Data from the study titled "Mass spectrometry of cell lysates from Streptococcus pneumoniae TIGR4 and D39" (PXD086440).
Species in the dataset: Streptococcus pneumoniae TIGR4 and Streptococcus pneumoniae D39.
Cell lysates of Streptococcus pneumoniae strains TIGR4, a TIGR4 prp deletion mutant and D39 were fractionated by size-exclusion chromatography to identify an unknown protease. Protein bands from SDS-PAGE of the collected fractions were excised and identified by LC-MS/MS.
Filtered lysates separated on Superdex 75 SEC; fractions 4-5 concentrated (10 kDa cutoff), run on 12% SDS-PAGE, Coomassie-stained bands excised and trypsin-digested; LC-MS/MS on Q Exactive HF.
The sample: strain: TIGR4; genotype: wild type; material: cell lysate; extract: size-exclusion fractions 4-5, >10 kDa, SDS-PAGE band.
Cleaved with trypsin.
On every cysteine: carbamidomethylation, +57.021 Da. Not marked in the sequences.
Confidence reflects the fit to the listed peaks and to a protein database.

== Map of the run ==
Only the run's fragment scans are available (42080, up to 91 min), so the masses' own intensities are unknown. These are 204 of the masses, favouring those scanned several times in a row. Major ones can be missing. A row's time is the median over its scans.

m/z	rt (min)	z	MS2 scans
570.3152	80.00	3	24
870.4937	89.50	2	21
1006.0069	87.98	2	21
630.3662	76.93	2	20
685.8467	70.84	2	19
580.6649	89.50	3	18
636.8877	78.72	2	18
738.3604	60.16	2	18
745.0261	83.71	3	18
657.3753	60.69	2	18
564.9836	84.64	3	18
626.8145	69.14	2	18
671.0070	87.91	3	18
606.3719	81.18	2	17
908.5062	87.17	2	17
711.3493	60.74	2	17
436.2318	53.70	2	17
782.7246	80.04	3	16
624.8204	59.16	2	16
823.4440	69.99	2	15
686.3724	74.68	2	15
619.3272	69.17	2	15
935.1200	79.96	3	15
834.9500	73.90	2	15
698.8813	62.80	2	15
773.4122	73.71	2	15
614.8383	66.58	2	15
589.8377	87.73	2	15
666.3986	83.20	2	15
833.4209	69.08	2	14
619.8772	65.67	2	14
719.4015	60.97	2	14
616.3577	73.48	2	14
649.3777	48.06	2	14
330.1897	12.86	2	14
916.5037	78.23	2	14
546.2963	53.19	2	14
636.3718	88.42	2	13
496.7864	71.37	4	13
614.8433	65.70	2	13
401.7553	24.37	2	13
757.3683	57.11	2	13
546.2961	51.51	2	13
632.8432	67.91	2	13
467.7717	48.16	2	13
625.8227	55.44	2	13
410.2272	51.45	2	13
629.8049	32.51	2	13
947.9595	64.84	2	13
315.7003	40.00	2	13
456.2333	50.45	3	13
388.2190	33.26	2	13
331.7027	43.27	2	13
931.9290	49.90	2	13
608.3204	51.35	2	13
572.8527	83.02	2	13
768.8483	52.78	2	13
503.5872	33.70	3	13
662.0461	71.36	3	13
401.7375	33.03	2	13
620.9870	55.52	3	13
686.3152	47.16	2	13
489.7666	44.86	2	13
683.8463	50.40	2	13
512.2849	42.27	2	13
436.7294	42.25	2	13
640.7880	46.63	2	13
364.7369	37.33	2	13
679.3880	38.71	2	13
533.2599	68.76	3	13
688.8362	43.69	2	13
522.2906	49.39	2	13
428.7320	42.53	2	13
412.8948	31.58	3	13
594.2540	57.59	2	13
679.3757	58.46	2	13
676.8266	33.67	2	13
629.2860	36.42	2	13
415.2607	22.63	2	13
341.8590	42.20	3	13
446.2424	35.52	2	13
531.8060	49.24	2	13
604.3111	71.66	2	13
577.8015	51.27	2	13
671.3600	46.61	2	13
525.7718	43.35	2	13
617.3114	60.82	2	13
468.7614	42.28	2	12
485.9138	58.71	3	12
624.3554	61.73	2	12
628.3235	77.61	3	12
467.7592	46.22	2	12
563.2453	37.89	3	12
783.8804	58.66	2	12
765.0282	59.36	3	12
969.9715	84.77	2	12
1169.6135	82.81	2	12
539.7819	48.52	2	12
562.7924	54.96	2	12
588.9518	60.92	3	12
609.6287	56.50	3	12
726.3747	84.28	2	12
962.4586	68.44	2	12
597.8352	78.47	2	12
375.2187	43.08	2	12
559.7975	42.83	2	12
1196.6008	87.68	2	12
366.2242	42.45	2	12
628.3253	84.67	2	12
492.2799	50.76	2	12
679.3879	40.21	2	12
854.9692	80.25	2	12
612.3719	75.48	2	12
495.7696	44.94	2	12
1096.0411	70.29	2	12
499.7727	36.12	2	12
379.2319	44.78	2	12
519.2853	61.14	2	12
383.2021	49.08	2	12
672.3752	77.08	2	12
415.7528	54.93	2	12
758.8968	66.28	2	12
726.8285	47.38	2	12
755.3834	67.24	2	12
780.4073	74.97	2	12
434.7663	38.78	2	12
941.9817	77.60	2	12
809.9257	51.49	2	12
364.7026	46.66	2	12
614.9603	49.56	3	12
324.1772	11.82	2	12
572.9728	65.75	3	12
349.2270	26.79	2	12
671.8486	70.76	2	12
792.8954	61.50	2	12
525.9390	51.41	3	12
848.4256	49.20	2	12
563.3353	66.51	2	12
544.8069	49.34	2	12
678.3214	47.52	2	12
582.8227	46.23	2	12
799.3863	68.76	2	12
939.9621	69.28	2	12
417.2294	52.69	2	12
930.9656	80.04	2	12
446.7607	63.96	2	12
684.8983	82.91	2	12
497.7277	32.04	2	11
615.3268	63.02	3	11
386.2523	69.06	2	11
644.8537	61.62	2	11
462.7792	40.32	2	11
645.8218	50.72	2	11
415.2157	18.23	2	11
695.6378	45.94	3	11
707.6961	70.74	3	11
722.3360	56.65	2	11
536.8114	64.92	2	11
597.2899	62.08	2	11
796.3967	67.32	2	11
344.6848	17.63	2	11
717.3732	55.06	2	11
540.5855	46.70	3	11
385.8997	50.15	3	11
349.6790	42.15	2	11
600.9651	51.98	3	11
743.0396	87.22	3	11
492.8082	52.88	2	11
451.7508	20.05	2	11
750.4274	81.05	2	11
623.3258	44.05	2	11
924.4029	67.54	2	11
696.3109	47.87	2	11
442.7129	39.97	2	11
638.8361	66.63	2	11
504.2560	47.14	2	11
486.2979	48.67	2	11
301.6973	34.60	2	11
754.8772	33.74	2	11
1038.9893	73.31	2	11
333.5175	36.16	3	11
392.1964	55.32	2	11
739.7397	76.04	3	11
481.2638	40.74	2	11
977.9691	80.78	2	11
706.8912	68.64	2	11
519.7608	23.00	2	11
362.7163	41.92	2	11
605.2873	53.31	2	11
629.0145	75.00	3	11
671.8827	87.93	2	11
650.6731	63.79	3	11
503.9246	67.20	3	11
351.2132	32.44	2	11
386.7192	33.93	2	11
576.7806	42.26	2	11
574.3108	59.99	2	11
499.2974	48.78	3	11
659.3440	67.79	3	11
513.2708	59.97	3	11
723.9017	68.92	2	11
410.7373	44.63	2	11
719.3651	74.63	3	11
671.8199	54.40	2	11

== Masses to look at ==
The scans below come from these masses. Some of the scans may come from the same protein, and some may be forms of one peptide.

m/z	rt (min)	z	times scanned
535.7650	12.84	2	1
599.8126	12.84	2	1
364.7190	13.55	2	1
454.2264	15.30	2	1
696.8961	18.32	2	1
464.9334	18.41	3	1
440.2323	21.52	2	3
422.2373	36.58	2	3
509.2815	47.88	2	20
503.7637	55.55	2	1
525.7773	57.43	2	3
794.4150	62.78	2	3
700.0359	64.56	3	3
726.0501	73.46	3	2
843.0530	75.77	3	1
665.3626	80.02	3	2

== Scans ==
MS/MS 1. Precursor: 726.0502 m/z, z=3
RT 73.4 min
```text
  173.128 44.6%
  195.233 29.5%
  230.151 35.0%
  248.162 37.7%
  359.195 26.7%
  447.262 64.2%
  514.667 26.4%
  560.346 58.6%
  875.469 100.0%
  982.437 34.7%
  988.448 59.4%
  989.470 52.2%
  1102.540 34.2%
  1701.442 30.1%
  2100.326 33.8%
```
Fragment ions: 248.162 = y2 +TK; 447.262 = y4 +AQ; 560.346 = y5 +L; 875.469 = y8 +DSI; 230.151 = b2 +TK; 359.195 = b3 +E; 988.448 = b9
Ranking:
- TKEQVESGEITVDSILAQTK (90%)

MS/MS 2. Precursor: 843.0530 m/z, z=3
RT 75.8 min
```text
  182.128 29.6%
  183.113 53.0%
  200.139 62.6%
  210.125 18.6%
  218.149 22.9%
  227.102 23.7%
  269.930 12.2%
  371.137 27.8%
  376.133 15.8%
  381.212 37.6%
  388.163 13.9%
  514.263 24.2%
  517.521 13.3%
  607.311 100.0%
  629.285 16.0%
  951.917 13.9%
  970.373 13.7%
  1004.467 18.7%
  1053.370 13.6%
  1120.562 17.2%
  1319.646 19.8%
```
Fragment ions: 218.149 = y2 +AK; 381.212 = y3 +Y; 607.311 = y5 +PE; 1120.562 = y9; 388.163 = b3 +QVC; 210.125 = b2-H2O; 371.137 = b3-NH3; 951.917 = b16-H2O++; 200.139 = a2; 227.102 = PE internal; 514.263 = DLRE internal
Ranking:
- QVCSQAQDFLDDLREDPEYAK (90%)

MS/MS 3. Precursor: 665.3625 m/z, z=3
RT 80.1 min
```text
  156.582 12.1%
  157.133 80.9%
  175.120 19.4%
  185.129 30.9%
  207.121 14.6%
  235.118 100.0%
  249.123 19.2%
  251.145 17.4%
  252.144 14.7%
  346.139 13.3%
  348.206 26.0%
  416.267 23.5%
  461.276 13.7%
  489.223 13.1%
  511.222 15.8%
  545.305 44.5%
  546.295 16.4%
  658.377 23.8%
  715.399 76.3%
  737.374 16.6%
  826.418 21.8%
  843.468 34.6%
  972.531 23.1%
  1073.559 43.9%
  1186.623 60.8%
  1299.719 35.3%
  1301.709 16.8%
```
Fragment ions: 175.120 = y1 +R; 416.267 = y3 +QL; 545.305 = y4 +E; 658.377 = y5 +L; 715.399 = y6 +G; 843.468 = y7 +Q; 1073.559 = y9 +TE; 1186.623 = y10 +L; 1299.719 = y11 +L; 185.129 = b2 +AL; 157.133 = a2; 235.118 = PH internal; 348.206 = PHL internal
Ranking:
- ALFEPHLLTEQGLEQLR (99%)

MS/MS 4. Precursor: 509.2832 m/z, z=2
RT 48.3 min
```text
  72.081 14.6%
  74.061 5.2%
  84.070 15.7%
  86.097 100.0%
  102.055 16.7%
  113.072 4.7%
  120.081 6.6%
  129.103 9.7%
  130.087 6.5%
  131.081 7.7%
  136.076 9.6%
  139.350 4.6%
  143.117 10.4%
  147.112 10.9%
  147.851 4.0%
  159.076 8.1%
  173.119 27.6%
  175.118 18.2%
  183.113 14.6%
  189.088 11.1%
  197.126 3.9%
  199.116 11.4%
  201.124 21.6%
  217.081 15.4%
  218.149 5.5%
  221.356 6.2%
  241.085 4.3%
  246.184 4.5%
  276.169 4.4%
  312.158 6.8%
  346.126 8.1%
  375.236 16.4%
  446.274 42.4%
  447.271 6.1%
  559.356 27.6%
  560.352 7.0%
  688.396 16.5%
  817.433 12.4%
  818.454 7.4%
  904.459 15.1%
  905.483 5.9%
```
Fragment ions: 175.118 = y1 +R; 375.236 = y3 +SL; 446.274 = y4 +A; 559.356 = y5 +I; 688.396 = y6 +E; 817.433 = y7 +E; 904.459 = y8 +S; 201.124 = b2 +LS; 183.113 = b2-H2O; 312.158 = b3-H2O; 131.081 = AS-CO internal; 159.076 = AS internal; 189.088 = SE-CO internal; 217.081 = SE internal; 346.126 = SEE internal; 86.097 = imm L/I; 102.055 = imm E
Ranking:
- LSEEIASLR (99%)

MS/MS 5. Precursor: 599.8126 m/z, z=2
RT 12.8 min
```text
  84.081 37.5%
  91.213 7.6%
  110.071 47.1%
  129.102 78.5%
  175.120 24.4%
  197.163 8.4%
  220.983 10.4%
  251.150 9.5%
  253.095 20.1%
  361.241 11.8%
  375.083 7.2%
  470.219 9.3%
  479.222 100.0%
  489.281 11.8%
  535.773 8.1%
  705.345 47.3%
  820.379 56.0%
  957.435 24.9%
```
Fragment ions: 175.120 = y1 +R; 489.281 = y4 +SQV; 705.345 = y6 +SE; 820.379 = y7 +D; 957.435 = y8 +H; 479.222 = y8++; 535.773 = y9++ +I; 470.219 = y8-H2O++; 361.241 = b3-H2O; 251.150 = IH internal; 253.095 = HD internal; 84.081 = imm K-NH3; 110.071 = imm H
Ranking:
- KIHDSESQVR (99%)

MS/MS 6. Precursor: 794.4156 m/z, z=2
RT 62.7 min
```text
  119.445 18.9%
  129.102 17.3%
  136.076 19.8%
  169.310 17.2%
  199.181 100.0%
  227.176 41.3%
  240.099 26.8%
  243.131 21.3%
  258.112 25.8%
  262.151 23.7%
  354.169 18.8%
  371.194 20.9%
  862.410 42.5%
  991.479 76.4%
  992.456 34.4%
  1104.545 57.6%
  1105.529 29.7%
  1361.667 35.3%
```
Fragment ions: 262.151 = y2 +SR; 862.410 = y7; 991.479 = y8 +E; 1104.545 = y9 +L; 1361.667 = y11 +EQ; 227.176 = b2 +II; 199.181 = a2; 371.194 = IEQ internal
Ranking:
- IIEQLEEQTLESR (90%)

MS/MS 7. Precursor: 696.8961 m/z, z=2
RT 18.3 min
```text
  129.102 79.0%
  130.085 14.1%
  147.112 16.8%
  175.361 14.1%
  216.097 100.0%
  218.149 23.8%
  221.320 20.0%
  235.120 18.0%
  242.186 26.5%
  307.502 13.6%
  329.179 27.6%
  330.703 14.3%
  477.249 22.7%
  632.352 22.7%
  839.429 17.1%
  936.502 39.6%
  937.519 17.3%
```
Fragment ions: 147.112 = y1 +K; 218.149 = y2 +A; 936.502 = y8; 216.097 = b2 +SQ; 329.179 = b3 +L; 129.102 = y1-H2O; 130.085 = y1-NH3; 242.186 = LK internal
Ranking:
- SQLKPHEIIEAK (90%)

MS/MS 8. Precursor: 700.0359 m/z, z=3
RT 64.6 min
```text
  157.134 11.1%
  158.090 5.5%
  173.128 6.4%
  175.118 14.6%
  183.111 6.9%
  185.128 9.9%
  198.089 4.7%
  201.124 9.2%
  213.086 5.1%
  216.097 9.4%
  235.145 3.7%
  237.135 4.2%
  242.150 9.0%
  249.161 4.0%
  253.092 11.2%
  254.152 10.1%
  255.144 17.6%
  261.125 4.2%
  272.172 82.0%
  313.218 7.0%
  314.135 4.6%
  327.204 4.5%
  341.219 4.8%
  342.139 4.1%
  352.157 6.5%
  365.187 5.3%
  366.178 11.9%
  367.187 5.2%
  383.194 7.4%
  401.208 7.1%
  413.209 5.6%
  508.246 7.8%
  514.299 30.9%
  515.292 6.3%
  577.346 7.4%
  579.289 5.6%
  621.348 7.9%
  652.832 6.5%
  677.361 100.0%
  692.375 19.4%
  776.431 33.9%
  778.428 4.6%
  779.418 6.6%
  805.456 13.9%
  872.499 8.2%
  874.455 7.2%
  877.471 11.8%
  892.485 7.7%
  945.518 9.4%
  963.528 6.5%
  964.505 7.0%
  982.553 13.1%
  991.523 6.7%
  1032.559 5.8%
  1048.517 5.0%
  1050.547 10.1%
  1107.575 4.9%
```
Fragment ions: 175.118 = y1 +R; 272.172 = y2 +P; 401.208 = y3 +E; 514.299 = y4 +I; 677.361 = y5 +Y; 776.431 = y6 +V; 877.471 = y7 +T; 991.523 = y8 +N; 185.128 = b2 +IA; 242.150 = b3 +G; 341.219 = b4 +V; 577.346 = b6 +VH; 692.375 = b7 +D; 805.456 = b8 +I; 892.485 = b9 +S; 963.528 = b10 +A; 1050.547 = b11 +S; 1107.575 = b12 +G; 158.090 = y1-NH3; 255.144 = y2-NH3; 945.518 = b10-H2O; 1032.559 = b11-H2O; 652.832 = b14-H2O++; 157.134 = a2; 173.128 = IS-CO internal; 183.111 = IS-H2O internal; 198.089 = NT-H2O internal; 201.124 = IS internal; 216.097 = NT internal; 237.135 = VH internal; 253.092 = HD internal; 327.204 = AGVV internal; 366.178 = HDI internal
Ranking:
- IAGVVHDISASGNTVYIEPR (99%)

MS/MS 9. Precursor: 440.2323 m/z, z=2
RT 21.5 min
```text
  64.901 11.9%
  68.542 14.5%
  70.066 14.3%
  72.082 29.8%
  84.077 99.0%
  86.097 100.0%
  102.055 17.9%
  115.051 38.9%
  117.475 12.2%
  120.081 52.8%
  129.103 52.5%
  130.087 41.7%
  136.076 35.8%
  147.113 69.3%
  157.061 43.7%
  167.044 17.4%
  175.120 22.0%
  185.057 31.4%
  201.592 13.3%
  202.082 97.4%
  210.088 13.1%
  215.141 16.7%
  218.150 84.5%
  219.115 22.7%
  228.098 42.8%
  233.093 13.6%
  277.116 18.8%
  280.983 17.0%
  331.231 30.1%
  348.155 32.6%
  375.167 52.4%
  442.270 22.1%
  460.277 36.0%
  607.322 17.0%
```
Fragment ions: 147.113 = y1 +K; 218.150 = y2 +A; 331.231 = y3 +I; 460.277 = y4 +E; 202.082 = b2 +SN; 129.103 = y1-H2O; 130.087 = y1-NH3; 442.270 = y4-H2O; 185.057 = b2-NH3; 219.115 = AF internal; 277.116 = FE internal; 348.155 = AFE internal; 86.097 = imm L/I; 102.055 = imm E; 120.081 = imm F
Ranking:
- SNAFEIAK (99%)

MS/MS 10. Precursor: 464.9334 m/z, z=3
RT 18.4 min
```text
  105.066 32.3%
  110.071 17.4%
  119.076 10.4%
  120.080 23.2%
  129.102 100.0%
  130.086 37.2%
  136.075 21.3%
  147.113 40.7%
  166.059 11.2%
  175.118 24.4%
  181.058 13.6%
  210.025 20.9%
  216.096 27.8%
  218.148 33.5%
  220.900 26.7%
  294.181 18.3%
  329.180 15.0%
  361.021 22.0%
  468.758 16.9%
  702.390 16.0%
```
The same neutral mass as scan 7, at another charge and at about the same time. Recurring here: that scan's b2, b3, y1 and y2.
Fragment ions: 147.113 = y1 +K; 218.148 = y2 +A; 468.758 = y8++; 216.096 = b2 +SQ; 329.180 = b3 +L; 129.102 = y1-H2O; 130.086 = y1-NH3; 110.071 = imm H
Ranking:
- SQLKPHEIIEAK (99%)

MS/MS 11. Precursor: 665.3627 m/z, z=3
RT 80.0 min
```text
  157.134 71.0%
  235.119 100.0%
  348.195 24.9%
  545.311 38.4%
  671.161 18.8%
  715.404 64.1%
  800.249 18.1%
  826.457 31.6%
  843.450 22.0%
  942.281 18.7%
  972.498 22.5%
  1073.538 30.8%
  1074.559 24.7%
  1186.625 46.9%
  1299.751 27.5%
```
Same precursor as scan 3 and at about the same time. Recurring here: scan 3's y4, y6, y7, y9 and y10.
Fragment ions: 545.311 = y4; 715.404 = y6 +GL; 843.450 = y7 +Q; 972.498 = y8 +E; 1073.538 = y9 +T; 1186.625 = y10 +L; 1299.751 = y11 +L; 826.457 = y7-NH3; 157.134 = a2; 235.119 = PH internal
Ranking:
- ALFEPHLLTEQGLEQLR (90%)

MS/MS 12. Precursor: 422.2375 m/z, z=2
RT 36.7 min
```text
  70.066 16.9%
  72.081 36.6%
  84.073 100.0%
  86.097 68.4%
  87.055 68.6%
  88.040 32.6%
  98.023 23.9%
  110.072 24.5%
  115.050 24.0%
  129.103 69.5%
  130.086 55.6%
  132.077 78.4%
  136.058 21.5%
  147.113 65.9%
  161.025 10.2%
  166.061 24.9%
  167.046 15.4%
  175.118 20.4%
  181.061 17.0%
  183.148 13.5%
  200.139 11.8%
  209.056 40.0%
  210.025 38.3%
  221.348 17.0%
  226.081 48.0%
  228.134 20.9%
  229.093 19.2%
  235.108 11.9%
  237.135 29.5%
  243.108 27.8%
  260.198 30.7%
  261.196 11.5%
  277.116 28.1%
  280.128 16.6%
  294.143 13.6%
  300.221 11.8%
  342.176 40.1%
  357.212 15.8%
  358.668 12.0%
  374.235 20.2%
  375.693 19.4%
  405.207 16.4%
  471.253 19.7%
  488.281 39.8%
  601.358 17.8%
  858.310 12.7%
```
Fragment ions: 147.113 = y1 +K; 260.198 = y2 +L; 374.235 = y3 +N; 488.281 = y4 +N; 601.358 = y5 +L; 243.108 = b2 +NQ; 129.103 = y1-H2O; 130.086 = y1-NH3; 357.212 = y3-NH3; 471.253 = y4-NH3; 226.081 = b2-NH3; 87.055 = a1; 342.176 = LNN internal; 86.097 = imm L/I
Ranking:
- NQLNNLK (99%)

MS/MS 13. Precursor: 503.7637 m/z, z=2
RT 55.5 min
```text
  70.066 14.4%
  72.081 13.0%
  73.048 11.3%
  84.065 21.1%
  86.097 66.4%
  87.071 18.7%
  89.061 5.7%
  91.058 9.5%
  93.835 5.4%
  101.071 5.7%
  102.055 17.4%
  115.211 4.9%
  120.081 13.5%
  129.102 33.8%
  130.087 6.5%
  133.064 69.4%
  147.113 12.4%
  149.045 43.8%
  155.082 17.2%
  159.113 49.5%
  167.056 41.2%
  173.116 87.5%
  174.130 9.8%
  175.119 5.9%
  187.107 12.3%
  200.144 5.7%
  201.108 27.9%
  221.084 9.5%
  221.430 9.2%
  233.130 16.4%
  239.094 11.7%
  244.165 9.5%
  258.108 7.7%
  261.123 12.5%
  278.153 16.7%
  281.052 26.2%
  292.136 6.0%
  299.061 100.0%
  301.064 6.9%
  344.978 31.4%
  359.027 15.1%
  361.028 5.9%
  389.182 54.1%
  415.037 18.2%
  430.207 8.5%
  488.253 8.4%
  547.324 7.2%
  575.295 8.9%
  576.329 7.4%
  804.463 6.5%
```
Fragment ions: none
Ranking: none found

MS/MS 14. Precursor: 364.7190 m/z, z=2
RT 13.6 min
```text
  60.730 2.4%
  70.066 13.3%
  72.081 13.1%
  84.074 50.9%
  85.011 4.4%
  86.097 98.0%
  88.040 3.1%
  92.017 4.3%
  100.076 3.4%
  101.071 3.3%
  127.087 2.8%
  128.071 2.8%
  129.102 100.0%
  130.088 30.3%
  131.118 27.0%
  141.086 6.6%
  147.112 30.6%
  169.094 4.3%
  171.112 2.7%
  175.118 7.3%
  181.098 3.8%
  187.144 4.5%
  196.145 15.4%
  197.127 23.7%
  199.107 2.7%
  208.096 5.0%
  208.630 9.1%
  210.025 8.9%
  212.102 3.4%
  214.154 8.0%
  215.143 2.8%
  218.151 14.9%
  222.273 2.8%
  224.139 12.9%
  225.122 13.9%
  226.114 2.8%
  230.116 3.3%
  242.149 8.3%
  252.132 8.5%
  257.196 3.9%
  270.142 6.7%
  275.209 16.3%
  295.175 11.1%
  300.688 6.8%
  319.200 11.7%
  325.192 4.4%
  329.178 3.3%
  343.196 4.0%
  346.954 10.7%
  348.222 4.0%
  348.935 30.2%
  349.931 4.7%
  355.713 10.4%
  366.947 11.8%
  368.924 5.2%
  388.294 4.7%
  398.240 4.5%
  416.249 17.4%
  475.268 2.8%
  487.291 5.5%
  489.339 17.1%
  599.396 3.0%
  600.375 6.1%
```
Fragment ions: 147.112 = y1 +K; 218.151 = y2 +A; 319.200 = y3 +T; 416.249 = y4 +P; 208.630 = y4++; 487.291 = y5 +A; 600.375 = y6 +L; 300.688 = y6++; 242.149 = b2 +QL; 129.102 = y1-H2O; 130.088 = y1-NH3; 398.240 = y4-H2O; 224.139 = b2-H2O; 225.122 = b2-NH3; 295.175 = b3-H2O; 101.071 = a1; 214.154 = a2; 355.713 = precursor-H2O++; 171.112 = PT-CO internal; 181.098 = PT-H2O internal; 199.107 = PT internal; 70.066 = imm P; 86.097 = imm L/I
Ranking:
- QLAPTAK (99%)

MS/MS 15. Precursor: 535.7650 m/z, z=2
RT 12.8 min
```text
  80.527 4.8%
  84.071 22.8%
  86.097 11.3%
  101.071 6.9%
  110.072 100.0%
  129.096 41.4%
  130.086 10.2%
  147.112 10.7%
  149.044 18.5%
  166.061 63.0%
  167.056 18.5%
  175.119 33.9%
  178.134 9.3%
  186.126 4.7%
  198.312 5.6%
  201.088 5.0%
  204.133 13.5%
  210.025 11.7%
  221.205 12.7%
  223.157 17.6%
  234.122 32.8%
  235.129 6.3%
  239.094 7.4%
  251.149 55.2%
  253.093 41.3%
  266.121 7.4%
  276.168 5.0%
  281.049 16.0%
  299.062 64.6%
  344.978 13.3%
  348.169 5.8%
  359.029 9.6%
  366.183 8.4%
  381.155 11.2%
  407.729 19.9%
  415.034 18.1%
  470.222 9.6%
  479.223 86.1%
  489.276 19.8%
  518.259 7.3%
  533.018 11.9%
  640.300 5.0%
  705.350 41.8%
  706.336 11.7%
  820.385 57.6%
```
Relative to scan 5, the neutral mass is about 128.10 Da lighter. Shared peaks include scan 5's y1, y4, y6, y7 and y8++.
Fragment ions: 175.119 = y1 +R; 489.276 = y4 +SQV; 705.350 = y6 +SE; 820.385 = y7 +D; 479.223 = y8++ +H; 251.149 = b2 +IH; 366.183 = b3 +D; 470.222 = y8-H2O++; 348.169 = b3-H2O; 223.157 = a2; 253.093 = HD internal; 86.097 = imm L/I; 101.071 = imm Q; 110.072 = imm H
Ranking:
- IHDSESQVR (98%)

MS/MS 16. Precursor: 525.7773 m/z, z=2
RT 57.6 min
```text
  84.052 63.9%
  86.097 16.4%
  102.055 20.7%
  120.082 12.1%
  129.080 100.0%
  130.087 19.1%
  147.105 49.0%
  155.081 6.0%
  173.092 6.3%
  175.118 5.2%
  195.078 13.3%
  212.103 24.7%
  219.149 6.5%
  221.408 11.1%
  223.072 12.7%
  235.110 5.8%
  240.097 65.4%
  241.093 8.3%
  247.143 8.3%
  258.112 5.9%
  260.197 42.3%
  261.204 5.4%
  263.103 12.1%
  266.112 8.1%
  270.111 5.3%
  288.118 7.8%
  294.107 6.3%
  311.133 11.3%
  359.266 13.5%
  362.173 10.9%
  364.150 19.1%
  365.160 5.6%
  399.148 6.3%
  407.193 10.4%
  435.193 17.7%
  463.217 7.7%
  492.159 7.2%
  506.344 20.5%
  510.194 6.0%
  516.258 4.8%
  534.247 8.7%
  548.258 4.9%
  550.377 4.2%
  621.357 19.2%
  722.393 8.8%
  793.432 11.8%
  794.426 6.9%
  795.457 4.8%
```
Fragment ions: 260.197 = y2 +LK; 359.266 = y3 +V; 506.344 = y4 +F; 621.357 = y5 +D; 793.432 = y7 +AT; 258.112 = b2 +EQ; 130.087 = y1-NH3; 240.097 = b2-H2O; 311.133 = b3-H2O; 102.055 = a1; 270.111 = ATD-H2O internal; 288.118 = ATD internal; 362.173 = DFV internal; 364.150 = TDF internal; 463.217 = TDFV internal; 86.097 = imm L/I; 120.082 = imm F
Ranking:
- EQATDFVLK (99%)

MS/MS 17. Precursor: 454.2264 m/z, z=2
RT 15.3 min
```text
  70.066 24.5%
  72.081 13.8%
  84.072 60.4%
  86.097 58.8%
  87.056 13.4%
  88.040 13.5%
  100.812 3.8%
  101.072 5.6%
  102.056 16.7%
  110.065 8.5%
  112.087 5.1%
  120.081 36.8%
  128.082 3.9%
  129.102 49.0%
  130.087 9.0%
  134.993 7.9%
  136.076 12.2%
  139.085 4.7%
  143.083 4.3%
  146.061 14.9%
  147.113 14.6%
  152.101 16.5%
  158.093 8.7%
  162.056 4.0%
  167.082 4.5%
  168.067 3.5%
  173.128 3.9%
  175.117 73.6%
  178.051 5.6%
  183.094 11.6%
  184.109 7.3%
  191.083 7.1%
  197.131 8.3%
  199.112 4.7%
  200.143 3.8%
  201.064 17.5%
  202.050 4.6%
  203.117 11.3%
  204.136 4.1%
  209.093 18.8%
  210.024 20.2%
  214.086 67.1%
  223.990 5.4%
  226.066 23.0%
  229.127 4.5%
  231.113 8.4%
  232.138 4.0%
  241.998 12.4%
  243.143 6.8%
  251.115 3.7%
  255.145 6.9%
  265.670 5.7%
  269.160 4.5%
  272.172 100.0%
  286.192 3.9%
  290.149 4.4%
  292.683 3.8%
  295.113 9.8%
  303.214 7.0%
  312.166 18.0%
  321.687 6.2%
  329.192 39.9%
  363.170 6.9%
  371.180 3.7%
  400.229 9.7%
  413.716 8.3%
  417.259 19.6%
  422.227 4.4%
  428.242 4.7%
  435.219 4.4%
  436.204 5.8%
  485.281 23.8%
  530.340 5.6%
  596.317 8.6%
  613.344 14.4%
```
Fragment ions: 175.117 = y1 +R; 232.138 = y2 +G; 329.192 = y3 +P; 485.281 = y5 +GV; 243.143 = y5++; 613.344 = y6 +Q; 295.113 = b2 +FM[Oxidation]; 158.093 = y1-NH3; 312.166 = y3-NH3; 596.317 = y6-NH3; 231.113 = b2-CH4SO; 422.227 = precursor-CH4SO++; 70.066 = imm P; 72.081 = imm V; 101.072 = imm Q; 112.087 = imm R-NH3; 120.081 = imm F
Ranking:
- FM[Oxidation]QGVPGR (99%)

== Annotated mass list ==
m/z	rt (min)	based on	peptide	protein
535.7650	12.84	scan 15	IHDSESQVR	mutS2
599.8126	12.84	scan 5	KIHDSESQVR	mutS2
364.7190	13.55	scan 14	QLAPTAK	mutS2
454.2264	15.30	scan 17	FM[Oxidation]QGVPGR	mutS2
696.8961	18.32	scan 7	SQLKPHEIIEAK	mutS2
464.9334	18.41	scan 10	SQLKPHEIIEAK	mutS2
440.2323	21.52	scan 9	SNAFEIAK	mutS2
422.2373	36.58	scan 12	NQLNNLK	Exported hydrophilic protein (A0A0H2ZQC9)
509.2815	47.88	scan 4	LSEEIASLR	mutS2
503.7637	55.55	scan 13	not assigned	-
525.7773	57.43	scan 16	EQATDFVLK	Exported hydrophilic protein (A0A0H2ZQC9)
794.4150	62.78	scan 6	IIEQLEEQTLESR	mutS2
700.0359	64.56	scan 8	IAGVVHDISASGNTVYIEPR	mutS2
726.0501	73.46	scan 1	TKEQVESGEITVDSILAQTK	a variant or close relative of Exported hydrophilic protein (A0A0H2ZQC9)
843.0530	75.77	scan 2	QVCSQAQDFLDDLREDPEYAK	Exported hydrophilic protein (A0A0H2ZQC9)
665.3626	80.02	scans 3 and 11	ALFEPHLLTEQGLEQLR	mutS2

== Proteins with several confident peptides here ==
- Scans 1, 2, 12 and 16: 4 peptides of Exported hydrophilic protein (SPD_1241, A0A0H2ZQC9) or of its close relatives.
- Scans 3, 4, 5, 6, 7, 8, 9, 10, 11, 14, 15 and 17: 10 peptides of Endonuclease MutS2 (mutS2, Q04M67). These scans cover residues 16-39, 157-166, 204-223, 228-236, 474-489, 514-526 and 590-601 of its 778 residues.